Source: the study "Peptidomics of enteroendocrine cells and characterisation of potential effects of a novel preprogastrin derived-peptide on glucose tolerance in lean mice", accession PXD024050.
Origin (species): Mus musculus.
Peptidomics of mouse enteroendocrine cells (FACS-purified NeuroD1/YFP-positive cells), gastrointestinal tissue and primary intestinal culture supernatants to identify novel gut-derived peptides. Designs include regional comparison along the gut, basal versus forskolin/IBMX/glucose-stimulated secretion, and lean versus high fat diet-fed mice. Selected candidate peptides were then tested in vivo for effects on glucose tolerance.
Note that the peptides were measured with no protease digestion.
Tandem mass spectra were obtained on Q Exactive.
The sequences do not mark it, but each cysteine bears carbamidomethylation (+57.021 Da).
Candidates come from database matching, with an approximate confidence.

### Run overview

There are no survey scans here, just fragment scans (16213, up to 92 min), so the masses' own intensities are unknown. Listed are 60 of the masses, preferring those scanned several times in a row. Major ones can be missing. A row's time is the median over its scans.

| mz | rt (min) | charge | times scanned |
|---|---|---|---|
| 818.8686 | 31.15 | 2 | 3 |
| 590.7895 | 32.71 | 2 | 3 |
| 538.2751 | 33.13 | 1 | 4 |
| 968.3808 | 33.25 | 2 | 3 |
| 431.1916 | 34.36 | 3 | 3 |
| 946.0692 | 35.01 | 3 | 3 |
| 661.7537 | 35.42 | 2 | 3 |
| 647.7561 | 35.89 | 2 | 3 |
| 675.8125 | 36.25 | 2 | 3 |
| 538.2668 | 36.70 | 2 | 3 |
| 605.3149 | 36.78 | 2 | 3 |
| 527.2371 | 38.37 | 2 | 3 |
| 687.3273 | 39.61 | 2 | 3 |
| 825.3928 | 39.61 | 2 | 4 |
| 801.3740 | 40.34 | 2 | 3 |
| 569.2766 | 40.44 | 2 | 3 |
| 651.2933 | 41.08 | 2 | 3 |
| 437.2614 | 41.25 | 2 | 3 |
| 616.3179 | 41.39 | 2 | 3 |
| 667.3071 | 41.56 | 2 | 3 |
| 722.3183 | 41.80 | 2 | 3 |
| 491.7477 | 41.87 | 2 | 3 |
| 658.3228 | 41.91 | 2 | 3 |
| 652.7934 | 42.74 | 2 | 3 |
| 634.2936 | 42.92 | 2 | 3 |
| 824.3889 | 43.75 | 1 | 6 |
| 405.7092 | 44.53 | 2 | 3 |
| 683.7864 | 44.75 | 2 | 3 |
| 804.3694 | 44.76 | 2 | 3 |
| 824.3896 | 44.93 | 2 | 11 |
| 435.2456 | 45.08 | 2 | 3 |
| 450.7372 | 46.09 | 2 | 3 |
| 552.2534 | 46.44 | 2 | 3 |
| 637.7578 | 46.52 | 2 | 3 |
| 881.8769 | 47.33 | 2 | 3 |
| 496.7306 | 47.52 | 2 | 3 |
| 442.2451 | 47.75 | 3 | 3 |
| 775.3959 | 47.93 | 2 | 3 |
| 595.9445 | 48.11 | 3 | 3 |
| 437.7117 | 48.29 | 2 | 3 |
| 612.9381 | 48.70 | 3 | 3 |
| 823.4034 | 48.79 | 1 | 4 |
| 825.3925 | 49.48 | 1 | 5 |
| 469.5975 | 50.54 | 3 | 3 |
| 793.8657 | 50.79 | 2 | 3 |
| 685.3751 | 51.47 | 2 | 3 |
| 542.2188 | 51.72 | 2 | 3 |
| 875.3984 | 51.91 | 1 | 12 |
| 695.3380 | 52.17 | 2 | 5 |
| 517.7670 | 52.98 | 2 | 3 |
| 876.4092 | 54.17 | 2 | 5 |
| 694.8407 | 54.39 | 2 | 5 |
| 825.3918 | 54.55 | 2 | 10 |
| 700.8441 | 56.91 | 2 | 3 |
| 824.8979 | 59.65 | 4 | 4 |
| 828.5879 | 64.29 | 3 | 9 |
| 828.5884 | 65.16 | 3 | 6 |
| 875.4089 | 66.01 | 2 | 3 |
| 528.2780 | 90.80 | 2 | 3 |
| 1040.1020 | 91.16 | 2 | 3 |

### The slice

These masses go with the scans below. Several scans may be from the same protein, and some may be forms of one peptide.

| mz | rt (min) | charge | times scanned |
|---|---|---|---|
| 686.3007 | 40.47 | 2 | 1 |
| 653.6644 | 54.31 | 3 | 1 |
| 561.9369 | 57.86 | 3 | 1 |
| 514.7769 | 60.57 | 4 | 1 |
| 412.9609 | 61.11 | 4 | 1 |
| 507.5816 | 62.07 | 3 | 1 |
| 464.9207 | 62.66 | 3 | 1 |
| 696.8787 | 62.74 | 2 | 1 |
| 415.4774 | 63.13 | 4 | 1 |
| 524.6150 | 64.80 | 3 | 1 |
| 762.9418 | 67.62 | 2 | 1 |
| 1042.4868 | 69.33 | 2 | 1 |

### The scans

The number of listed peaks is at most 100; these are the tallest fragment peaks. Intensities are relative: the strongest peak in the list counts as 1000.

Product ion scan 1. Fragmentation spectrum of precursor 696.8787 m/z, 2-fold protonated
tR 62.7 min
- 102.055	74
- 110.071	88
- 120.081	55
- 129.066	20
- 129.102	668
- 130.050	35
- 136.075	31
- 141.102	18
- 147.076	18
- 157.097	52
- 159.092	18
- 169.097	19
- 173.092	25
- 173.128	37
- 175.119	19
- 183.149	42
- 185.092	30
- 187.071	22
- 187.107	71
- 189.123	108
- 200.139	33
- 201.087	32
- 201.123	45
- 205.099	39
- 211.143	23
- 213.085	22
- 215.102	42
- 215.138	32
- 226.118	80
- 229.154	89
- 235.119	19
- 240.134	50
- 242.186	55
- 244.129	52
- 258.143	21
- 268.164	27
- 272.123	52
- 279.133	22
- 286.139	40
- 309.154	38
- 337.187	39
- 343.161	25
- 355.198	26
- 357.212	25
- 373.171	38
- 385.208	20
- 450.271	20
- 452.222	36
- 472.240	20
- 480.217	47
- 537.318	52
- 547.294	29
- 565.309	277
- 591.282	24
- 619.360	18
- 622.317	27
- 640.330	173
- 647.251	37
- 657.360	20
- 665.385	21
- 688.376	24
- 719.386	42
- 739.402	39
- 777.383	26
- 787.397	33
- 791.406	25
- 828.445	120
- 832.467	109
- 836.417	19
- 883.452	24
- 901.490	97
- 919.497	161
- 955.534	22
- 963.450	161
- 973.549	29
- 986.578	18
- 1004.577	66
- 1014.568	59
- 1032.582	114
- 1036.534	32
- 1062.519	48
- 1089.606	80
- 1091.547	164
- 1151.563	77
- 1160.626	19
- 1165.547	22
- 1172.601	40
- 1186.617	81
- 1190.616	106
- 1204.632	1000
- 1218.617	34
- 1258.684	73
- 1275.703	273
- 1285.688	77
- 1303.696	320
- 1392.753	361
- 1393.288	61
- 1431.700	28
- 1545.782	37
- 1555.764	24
Interpreted peaks: imm E 102.055, imm H 110.071, int LS-CO 173.128, int GE 187.071, int DV-CO 187.107, y2 189.123, int LS 201.123, int DV 215.102, int HP 235.119, int GLS-H2O 240.134, b2 242.186, int GLS 258.143, int PGL 268.164, int GDV 272.123, y3-H2O 286.139, y4-H2O 343.161, int PGLS 355.198, int SIGD 373.171, int IGDV 385.208, int KGEH 452.222, b5-H2O 547.294, b5 565.309, y13++ 640.330, b7 719.386, y9 828.445, b8 832.467, b9-H2O 901.490, b9 919.497, b10-H2O 1014.568, b10 1032.582, b11 1089.606, y12 1151.563, b12-H2O 1186.617, b12 1204.632, a13 1275.703, b13-H2O 1285.688, b13 1303.696, precursor 1392.753
Candidates, best first:
#1 IKGEHPGLSIGDVA: 99%
From: High mobility group protein B1 (Hmgb1, P63158)

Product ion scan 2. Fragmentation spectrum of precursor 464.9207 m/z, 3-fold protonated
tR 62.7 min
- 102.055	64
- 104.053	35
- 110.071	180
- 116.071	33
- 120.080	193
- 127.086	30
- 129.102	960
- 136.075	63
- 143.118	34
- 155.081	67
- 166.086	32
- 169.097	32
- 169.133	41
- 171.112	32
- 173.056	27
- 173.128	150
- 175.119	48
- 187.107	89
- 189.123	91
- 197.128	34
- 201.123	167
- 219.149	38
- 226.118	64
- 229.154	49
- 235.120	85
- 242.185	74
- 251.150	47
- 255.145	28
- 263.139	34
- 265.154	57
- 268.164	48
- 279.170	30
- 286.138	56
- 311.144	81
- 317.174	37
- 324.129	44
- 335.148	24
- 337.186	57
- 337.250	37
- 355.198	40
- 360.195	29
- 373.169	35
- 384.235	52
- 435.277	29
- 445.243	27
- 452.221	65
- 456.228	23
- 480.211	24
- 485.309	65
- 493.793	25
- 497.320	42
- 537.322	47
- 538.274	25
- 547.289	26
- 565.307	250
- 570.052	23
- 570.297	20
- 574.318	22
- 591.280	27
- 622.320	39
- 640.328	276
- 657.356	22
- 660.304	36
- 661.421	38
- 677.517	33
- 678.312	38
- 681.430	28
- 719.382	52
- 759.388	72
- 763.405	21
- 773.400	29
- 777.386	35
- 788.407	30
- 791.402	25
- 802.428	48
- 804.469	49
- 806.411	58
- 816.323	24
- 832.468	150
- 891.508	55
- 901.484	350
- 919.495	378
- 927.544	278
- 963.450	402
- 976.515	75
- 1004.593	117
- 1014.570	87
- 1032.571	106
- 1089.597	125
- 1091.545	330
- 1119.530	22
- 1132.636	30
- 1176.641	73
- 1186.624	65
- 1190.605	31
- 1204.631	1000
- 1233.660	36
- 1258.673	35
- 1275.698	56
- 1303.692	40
The same neutral mass as scan 1, at another charge and at about the same time. Shared peaks include that scan's b8, b9, b10, b11, b12, b13, y2 and y13++.
Interpreted peaks: imm E 102.055, imm H 110.071, y2-H2O 171.112, y2 189.123, b2 242.185, int PGL 268.164, y3-H2O 286.138, int GEH 324.129, int PGLS 355.198, b7++ 360.195, int SIGD 373.169, int KGEH 452.221, b5-H2O 547.289, b5 565.307, y13++ 640.328, b7 719.382, a8 804.469, b8 832.468, b9-H2O 901.484, b9 919.495, b10-H2O 1014.570, b10 1032.571, b11 1089.597, b12-H2O 1186.624, b12 1204.631, a13 1275.698, b13 1303.692
Candidates, best first:
#1 IKGEHPGLSIGDVA: 99%
From: High mobility group protein B1 (Hmgb1, P63158)

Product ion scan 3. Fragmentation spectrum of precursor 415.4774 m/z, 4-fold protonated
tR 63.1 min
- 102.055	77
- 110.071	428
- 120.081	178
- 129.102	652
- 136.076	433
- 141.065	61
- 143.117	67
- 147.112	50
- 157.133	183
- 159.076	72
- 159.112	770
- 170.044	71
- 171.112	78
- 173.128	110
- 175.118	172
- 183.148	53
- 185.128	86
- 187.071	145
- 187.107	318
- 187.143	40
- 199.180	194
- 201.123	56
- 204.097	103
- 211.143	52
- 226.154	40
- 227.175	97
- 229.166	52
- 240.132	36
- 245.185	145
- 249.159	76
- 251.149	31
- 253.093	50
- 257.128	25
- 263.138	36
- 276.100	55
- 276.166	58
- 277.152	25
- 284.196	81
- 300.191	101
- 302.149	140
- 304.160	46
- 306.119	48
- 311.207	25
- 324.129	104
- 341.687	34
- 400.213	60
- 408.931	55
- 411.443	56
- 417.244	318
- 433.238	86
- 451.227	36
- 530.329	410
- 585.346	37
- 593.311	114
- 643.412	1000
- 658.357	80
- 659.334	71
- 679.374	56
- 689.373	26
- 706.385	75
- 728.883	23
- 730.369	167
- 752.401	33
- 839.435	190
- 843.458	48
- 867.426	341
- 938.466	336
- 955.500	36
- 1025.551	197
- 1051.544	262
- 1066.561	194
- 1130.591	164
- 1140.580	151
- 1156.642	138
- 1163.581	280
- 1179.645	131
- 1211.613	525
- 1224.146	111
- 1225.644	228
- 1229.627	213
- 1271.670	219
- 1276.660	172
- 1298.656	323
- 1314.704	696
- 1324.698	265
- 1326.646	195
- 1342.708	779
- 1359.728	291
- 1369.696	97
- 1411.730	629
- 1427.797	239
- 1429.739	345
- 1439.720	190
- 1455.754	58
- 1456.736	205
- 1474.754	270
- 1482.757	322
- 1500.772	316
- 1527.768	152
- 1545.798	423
Interpreted peaks: imm H 110.071, imm Y 136.076, a2 157.133, b2 185.128, y2-NH3 187.071, y2 204.097, int ADH 324.129, y6 679.374, b6-NH3 689.373, y12-H2O++ 728.883, b7 843.458, b9 1051.544, b10 1179.645, a11 1314.704, b11-H2O 1324.698, b11 1342.708, y11 1359.728, y12 1474.754, y13 1545.798
Candidates, best first:
#1 IADHIRHHAKYLNA: 99%
From: S-formylglutathione hydrolase (Esd, Q9R0P3)

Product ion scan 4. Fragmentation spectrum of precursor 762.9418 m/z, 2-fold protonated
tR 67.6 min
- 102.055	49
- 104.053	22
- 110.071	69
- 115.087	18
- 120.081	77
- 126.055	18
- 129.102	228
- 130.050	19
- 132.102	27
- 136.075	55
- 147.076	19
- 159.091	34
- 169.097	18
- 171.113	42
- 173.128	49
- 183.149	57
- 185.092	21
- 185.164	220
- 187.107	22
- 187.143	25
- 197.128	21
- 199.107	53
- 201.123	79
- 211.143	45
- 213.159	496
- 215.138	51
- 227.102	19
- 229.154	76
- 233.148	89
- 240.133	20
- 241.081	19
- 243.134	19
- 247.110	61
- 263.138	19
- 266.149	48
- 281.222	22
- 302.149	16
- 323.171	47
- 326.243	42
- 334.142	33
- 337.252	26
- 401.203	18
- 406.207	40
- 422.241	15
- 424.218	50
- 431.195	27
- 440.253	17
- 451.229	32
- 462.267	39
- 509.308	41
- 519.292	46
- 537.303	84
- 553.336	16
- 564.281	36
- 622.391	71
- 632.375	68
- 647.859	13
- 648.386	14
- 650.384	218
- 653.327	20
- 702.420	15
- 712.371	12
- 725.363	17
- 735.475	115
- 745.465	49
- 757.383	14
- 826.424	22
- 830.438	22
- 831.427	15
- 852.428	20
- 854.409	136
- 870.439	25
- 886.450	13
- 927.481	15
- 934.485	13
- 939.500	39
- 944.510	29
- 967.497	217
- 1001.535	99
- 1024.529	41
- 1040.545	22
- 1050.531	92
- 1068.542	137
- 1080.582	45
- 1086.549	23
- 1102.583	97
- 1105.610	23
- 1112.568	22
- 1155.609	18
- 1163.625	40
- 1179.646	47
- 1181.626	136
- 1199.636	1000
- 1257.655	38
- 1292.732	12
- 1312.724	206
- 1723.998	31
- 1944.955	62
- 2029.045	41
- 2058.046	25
Interpreted peaks: imm E 102.055, y1 132.102, int PT-CO 171.113, int LP-CO 183.149, a2 185.164, int PT 199.107, int LP 211.143, b2 213.159, y2-H2O 215.138, y2 233.148, int EL 243.134, b3 326.243, y12-H2O++ 647.859, y6 702.420, y8-NH3 927.481, y8 944.510, y9 1001.535, y10 1102.583, b11 1179.646, y11-H2O 1181.626, y11 1199.636, b12 1292.732, y12 1312.724
Candidates, best first:
#1 VLLPTGNQRAELTL: 99%
From: Smoothelin (Smtn, Q921U8)

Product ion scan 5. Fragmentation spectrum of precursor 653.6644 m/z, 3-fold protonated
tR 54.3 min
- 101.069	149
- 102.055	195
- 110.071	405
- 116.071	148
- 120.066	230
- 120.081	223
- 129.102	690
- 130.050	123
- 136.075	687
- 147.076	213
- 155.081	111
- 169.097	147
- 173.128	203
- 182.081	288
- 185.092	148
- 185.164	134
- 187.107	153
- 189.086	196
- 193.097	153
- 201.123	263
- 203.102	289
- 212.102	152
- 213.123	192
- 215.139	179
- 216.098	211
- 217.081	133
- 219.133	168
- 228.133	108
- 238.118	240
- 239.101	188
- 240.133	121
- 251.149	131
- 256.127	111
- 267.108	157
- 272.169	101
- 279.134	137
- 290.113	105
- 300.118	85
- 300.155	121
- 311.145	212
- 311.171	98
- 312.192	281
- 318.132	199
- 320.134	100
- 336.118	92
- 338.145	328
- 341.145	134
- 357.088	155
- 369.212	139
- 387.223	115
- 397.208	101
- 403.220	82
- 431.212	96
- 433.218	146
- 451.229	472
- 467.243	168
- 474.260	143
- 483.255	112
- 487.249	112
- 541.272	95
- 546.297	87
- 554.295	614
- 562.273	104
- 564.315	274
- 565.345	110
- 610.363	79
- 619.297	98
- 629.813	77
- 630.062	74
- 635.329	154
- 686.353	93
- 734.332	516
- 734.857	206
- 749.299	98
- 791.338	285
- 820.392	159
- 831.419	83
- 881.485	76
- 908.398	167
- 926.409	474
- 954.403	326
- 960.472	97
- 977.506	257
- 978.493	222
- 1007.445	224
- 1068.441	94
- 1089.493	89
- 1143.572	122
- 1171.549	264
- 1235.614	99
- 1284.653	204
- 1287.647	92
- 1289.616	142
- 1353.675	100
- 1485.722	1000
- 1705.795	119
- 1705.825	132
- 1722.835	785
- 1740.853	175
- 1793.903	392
Interpreted peaks: y1-H2O 102.055, imm H 110.071, y1 120.066, b2 189.086, y2-H2O 201.123, y2 219.133, int PGT-H2O 238.118, int PGT 256.127, b10++ 467.243, y5 474.260, b14++ 686.353, b15-NH3++ 734.857, b9 820.392, a12 1143.572, b12 1171.549, b13 1284.653, b14-H2O 1353.675, b15 1485.722, b18-H2O 1722.835, b18 1740.853
Candidates, best first:
#1 STSSGGKNTITHISNPGTVT: 90%
From: Smoothelin (Smtn, Q921U8)

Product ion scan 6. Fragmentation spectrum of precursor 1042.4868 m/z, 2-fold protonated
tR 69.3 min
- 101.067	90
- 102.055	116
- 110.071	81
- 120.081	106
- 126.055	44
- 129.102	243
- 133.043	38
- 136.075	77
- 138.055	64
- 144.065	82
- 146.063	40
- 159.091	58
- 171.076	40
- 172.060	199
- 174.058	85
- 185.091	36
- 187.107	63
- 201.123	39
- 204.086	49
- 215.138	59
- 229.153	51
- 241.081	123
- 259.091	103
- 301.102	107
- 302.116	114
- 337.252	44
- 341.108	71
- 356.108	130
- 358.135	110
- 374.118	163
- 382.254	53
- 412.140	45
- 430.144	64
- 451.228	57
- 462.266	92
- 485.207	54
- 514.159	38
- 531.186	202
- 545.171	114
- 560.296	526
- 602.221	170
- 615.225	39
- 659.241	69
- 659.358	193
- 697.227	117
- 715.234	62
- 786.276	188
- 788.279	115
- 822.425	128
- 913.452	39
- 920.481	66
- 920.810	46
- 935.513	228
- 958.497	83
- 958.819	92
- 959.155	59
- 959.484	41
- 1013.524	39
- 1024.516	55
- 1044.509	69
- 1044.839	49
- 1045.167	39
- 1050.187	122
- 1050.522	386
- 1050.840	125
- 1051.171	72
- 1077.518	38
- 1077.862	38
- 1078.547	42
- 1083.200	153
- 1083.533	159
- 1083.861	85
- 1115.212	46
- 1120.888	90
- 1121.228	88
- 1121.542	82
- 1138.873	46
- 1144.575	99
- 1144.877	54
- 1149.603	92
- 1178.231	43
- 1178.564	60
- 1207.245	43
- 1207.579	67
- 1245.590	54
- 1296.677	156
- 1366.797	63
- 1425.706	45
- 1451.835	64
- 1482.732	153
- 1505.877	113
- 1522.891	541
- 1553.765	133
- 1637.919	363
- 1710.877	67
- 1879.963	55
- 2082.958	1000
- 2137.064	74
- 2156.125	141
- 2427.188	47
Interpreted peaks: imm E 102.055, imm F 120.081, imm C(cam) 133.043, imm Y 136.075, a1 146.063, b1 174.058, b2 302.116, int QND 358.135, int PRK 382.254, b4-NH3 514.159, b4 531.186, y4 560.296, b5 602.221, b6 659.241, y5 659.358, b7 788.279, y6 822.425, y7 935.513, y8 1050.522, y9 1149.603, y10 1296.677, y11 1425.706, y12 1482.732, y13 1553.765
Candidates, best first:
#1 (+42.01)-MQNDAGEFVDLYVPRKC: 99%
From: Small ribosomal subunit protein eS21 (Rps21, Q9CQR2)

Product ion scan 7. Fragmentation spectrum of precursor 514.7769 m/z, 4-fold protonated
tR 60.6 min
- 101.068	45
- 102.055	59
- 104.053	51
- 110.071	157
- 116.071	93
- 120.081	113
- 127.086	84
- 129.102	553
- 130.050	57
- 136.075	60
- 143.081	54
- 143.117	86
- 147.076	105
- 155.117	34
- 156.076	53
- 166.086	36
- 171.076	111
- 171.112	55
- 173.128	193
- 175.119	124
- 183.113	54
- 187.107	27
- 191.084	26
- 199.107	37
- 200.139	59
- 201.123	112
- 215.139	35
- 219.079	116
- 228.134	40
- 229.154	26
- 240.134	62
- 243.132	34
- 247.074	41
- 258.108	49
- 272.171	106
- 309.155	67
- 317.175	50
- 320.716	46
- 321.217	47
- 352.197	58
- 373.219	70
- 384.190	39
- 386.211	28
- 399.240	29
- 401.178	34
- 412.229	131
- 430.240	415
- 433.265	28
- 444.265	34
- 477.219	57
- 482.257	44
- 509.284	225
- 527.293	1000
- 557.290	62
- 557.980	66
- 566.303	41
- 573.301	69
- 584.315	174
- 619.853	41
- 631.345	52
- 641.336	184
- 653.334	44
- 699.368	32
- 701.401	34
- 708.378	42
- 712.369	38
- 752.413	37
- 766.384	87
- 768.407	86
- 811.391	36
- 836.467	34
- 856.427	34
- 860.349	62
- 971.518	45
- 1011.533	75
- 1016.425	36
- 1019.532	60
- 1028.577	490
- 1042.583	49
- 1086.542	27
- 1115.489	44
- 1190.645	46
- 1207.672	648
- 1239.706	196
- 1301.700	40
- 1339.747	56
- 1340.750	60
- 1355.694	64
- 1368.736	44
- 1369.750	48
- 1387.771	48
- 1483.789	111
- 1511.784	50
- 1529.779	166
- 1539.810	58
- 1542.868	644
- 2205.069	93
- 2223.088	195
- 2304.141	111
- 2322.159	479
Interpreted peaks: imm E 102.055, imm M 104.053, y1 175.119, b2-NH3 183.113, b2 200.139, y2 272.171, y3 373.219, y4-H2O 412.229, y4 430.240, b4 444.265, y5-H2O 509.284, y5 527.293, y12++ 557.290, y6-H2O 566.303, b5 573.301, y6 584.315, y7 641.336, b13-H2O++ 699.368, b6 701.401, b13++ 708.378, y8 712.369, y10 856.427, y14 1355.694, y15 1483.789, b15-H2O 1511.784, b15 1529.779
Candidates, best first:
#1 KAMIEKLEKEGSAGGPGTPR: 99%
From: Smoothelin (Smtn, Q921U8)

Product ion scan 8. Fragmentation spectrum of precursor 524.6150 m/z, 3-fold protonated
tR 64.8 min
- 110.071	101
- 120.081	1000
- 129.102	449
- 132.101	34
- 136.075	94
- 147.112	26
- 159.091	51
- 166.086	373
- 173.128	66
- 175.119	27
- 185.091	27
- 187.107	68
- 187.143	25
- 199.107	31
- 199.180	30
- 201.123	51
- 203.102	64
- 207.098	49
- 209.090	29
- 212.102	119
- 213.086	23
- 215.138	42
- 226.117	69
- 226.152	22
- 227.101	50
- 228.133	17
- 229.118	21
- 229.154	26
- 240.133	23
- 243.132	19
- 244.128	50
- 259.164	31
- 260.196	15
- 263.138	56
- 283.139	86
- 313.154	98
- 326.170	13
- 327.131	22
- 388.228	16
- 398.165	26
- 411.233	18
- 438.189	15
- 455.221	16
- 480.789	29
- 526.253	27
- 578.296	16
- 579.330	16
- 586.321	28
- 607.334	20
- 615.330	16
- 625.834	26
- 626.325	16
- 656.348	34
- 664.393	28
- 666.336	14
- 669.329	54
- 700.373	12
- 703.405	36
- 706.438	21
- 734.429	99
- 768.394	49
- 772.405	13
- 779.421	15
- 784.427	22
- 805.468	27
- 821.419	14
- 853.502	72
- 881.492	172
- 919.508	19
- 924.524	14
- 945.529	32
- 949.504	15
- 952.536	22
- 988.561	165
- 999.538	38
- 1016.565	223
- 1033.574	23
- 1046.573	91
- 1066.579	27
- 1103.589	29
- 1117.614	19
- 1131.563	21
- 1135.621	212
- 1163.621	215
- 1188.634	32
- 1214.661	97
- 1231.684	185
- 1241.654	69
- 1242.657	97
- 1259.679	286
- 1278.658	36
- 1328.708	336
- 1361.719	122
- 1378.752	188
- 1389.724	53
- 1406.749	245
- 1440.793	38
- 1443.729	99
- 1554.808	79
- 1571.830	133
Interpreted peaks: imm F 120.081, y1 166.086, int PS 185.091, int PN 212.102, int DP 213.086, b2-H2O 226.117, int PK 226.152, b2-NH3 227.101, b2 244.128, int PNA 283.139, y2 313.154, int DPN 327.131, int DPNA 398.165, int NAPK 411.233, b4 455.221, y12-NH3++ 656.348, y7 821.419, y9 1046.573, y10 1117.614, b11 1188.634, a12 1231.684, b12-NH3 1242.657, b12 1259.679, y12 1328.708, a13 1378.752, b13-NH3 1389.724, b13 1406.749, y13 1443.729, precursor 1571.830
Candidates, best first:
#1 KDPNAPKRPPSAFF: 99%
From: High mobility group protein B1 (Hmgb1, P63158) (or a close relative)

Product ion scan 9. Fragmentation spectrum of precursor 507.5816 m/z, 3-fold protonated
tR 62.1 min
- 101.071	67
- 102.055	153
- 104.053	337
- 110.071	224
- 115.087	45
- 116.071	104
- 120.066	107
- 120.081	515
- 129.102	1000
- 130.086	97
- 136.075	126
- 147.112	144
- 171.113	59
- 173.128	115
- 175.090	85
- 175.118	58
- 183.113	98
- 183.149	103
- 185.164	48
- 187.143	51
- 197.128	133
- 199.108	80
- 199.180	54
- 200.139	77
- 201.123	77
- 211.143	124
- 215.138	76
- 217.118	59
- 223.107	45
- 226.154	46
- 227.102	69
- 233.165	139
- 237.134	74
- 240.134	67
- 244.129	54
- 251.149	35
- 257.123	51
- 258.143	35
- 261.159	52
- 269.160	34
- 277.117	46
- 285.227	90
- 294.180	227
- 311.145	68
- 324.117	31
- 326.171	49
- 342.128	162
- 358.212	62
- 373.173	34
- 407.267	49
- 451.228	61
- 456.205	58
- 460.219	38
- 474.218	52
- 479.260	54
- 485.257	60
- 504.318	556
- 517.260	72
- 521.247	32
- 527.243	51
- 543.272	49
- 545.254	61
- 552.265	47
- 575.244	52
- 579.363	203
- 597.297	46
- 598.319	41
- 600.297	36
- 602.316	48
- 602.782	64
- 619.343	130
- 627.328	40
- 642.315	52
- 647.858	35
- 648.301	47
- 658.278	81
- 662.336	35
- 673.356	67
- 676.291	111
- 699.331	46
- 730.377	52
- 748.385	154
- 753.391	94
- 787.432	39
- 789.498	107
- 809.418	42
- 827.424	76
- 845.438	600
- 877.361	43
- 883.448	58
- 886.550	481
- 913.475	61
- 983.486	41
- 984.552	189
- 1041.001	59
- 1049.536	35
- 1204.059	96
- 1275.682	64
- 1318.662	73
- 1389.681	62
Interpreted peaks: imm E 102.055, imm M 104.053, imm F 120.081, y1-H2O 129.102, y1-NH3 130.086, y1 147.112, a2 175.090, y2 294.180, int PED-H2O 324.117, int DPL 326.171, int PED 342.128, int PLF 358.212, int KED 373.173, y3 407.267, b4 460.219, int KEDT 474.218, y4 504.318, int PEDPL 552.265, b5 575.244, y5-NH3 602.316, y5 619.343, a6 648.301, b6-H2O 658.278, b6 676.291, int PEDPLF 699.331, y6-H2O 730.377, y6 748.385, y7-H2O 827.424, y7 845.438, y11 1318.662, y12 1389.681
Candidates, best first:
#1 MAKEDTPEDPLFK: 99%
From: Dehydrogenase/reductase SDR family member 1 (Dhrs1, Q99L04)

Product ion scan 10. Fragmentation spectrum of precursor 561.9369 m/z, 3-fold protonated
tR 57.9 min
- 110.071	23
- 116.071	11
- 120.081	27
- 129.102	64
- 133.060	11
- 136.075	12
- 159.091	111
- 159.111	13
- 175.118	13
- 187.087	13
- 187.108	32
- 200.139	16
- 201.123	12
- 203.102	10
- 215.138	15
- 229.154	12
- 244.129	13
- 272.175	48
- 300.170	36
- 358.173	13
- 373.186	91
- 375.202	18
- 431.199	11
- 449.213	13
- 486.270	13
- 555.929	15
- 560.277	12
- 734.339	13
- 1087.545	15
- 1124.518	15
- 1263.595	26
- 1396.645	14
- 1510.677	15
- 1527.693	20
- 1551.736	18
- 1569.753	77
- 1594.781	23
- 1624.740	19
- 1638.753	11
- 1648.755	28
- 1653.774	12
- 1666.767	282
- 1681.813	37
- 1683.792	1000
Interpreted peaks: imm F 120.081, y1 133.060, precursor-H2O+++ 555.929, y5 560.277, y7 734.339, b11 1124.518, b12-NH3 1263.595, y15-NH3 1510.677, y15 1527.693, b15 1551.736, precursor 1683.792
Candidates, best first:
#1 RRMFGGSGTSSRPSSN: 90%
From: Vimentin (Vim, P20152)

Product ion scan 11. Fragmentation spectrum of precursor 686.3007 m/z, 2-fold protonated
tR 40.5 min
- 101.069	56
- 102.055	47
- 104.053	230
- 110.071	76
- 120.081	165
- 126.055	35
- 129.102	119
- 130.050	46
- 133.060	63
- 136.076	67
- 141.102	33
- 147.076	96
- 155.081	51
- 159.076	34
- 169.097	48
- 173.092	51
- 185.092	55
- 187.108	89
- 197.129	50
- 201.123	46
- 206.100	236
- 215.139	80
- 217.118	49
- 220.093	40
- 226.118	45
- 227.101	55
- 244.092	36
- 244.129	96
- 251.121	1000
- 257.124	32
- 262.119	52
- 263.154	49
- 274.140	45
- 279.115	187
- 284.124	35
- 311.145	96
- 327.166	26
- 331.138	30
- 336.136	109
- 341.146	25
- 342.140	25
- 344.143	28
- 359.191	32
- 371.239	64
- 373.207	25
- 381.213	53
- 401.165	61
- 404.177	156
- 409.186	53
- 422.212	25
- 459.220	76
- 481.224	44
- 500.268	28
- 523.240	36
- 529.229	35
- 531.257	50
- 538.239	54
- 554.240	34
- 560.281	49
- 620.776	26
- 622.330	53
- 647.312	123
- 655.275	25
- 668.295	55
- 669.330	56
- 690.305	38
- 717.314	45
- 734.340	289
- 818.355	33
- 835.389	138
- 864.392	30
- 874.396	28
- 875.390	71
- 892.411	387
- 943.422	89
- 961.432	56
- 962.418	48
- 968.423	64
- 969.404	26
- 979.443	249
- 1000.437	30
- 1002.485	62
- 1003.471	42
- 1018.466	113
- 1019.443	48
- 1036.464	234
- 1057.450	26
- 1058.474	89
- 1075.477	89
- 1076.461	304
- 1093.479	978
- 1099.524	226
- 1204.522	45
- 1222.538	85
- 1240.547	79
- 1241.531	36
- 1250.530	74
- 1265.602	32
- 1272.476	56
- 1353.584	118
Against scan 10, this peptide measures about 312.20 Da lighter. Recurring here: scan 10's y1, y5 and y7.
Interpreted peaks: imm M 104.053, imm F 120.081, y1 133.060, int GT 159.076, int PS 185.092, y2 220.093, a2 251.121, int FGG 262.119, b2 279.115, b3 336.136, y4 404.177, y10-H2O++ 481.224, y12-H2O++ 538.239, y5 560.281, y13++ 620.776, y6 647.312, y7-NH3 717.314, y7 734.340, y8-NH3 818.355, y8 835.389, y9-H2O 874.396, y9-NH3 875.390, y9 892.411, y10-H2O 961.432, y10-NH3 962.418, b10 968.423, y10 979.443, y11-NH3 1019.443, y11 1036.464, y12-H2O 1075.477, y12-NH3 1076.461, y12 1093.479, y13 1240.547
Candidates, best first:
#1 MFGGSGTSSRPSSN: 99%
From: Vimentin (Vim, P20152)

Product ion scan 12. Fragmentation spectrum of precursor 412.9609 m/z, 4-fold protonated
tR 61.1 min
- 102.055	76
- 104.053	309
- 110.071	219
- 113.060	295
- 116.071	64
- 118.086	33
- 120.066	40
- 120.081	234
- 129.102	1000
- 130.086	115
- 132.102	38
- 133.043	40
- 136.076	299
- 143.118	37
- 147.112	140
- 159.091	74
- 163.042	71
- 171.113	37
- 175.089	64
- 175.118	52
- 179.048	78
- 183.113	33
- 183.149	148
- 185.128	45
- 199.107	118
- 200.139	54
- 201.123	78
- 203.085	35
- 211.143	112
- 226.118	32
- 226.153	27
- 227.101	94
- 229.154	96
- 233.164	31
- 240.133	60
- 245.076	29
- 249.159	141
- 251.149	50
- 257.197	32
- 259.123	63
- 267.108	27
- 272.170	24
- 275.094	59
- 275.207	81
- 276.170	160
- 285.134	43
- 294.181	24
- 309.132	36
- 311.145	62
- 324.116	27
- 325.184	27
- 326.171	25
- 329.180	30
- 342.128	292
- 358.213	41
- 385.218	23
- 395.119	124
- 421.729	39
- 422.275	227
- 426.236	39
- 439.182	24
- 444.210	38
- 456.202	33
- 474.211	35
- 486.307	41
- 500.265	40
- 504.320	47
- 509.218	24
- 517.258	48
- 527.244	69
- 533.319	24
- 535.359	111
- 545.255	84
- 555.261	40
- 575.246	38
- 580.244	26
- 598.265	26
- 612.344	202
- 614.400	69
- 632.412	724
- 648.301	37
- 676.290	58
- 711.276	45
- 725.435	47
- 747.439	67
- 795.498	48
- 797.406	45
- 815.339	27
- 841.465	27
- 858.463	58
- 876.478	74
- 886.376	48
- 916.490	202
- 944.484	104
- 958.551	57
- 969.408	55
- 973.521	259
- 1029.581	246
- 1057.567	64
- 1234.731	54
Against scan 9, this peptide measures about 128.09 Da heavier. Recurring here: that scan's b5, b6 and y1. Shifted by that mass: scan 9's y2 to 422.275 (y3 here), y3 to 535.359 (y4 here), y4 to 632.412 (y5 here), y5 to 747.439 (y6 here), y6 to 876.478 (y7 here).
Interpreted peaks: imm E 102.055, imm M 104.053, imm F 120.081, y1-H2O 129.102, y1-NH3 130.086, y1 147.112, a2 175.089, b2 203.085, y2-H2O 257.197, y2 275.207, int PED-H2O 324.116, y8+++ 325.184, int DPL 326.171, int AKE 329.180, int PED 342.128, int PLF 358.213, y3 422.275, int PEDP 439.182, int AKED 444.210, int PLFK 486.307, b9++ 509.218, y4 535.359, b5 575.246, y5 632.412, a6 648.301, b6 676.290, y6 747.439, y7-H2O 858.463, y7 876.478
Candidates, best first:
#1 MAKEDTPEDPLFKK: 99%
From: Dehydrogenase/reductase SDR family member 1 (Dhrs1, Q99L04)

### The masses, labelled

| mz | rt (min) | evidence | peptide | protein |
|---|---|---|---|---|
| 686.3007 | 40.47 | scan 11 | MFGGSGTSSRPSSN | Vim |
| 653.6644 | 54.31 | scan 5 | STSSGGKNTITHISNPGTVT | Smtn |
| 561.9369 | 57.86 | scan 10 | RRMFGGSGTSSRPSSN | Vim |
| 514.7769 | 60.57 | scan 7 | KAMIEKLEKEGSAGGPGTPR | Smtn |
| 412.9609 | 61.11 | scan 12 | MAKEDTPEDPLFKK | Dhrs1 |
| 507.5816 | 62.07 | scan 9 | MAKEDTPEDPLFK | Dhrs1 |
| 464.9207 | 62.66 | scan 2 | IKGEHPGLSIGDVA | Hmgb1 |
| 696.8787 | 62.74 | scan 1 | IKGEHPGLSIGDVA | Hmgb1 |
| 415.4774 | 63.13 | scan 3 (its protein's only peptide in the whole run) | IADHIRHHAKYLNA | Esd (rests on one peptide) |
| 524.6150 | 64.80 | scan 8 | KDPNAPKRPPSAFF | Hmgb1 (or a close relative) |
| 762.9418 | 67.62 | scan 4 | VLLPTGNQRAELTL | Smtn |
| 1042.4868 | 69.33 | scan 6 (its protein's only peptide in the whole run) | (+42.01)-MQNDAGEFVDLYVPRKC | Rps21 (rests on one peptide) |

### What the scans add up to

- Scans 1, 2 and 8: 2 peptides of High mobility group protein B1 (Hmgb1, P63158). These scans cover residues 90-103 and 113-126 of its 215 residues. 1 of the peptides could also come from a close relative.
- Scans 4, 5 and 7: 3 peptides of Smoothelin (Smtn, Q921U8). These scans cover residues 475-488, 498-517 and 771-790 of its 923 residues.
- Scans 9 and 12: 2 peptides of Dehydrogenase/reductase SDR family member 1 (Dhrs1, Q99L04). These scans cover residues 205-218 of its 313 residues.
- Scans 10 and 11: 2 peptides of Vimentin (Vim, P20152). These scans cover residues 12-27 of its 466 residues.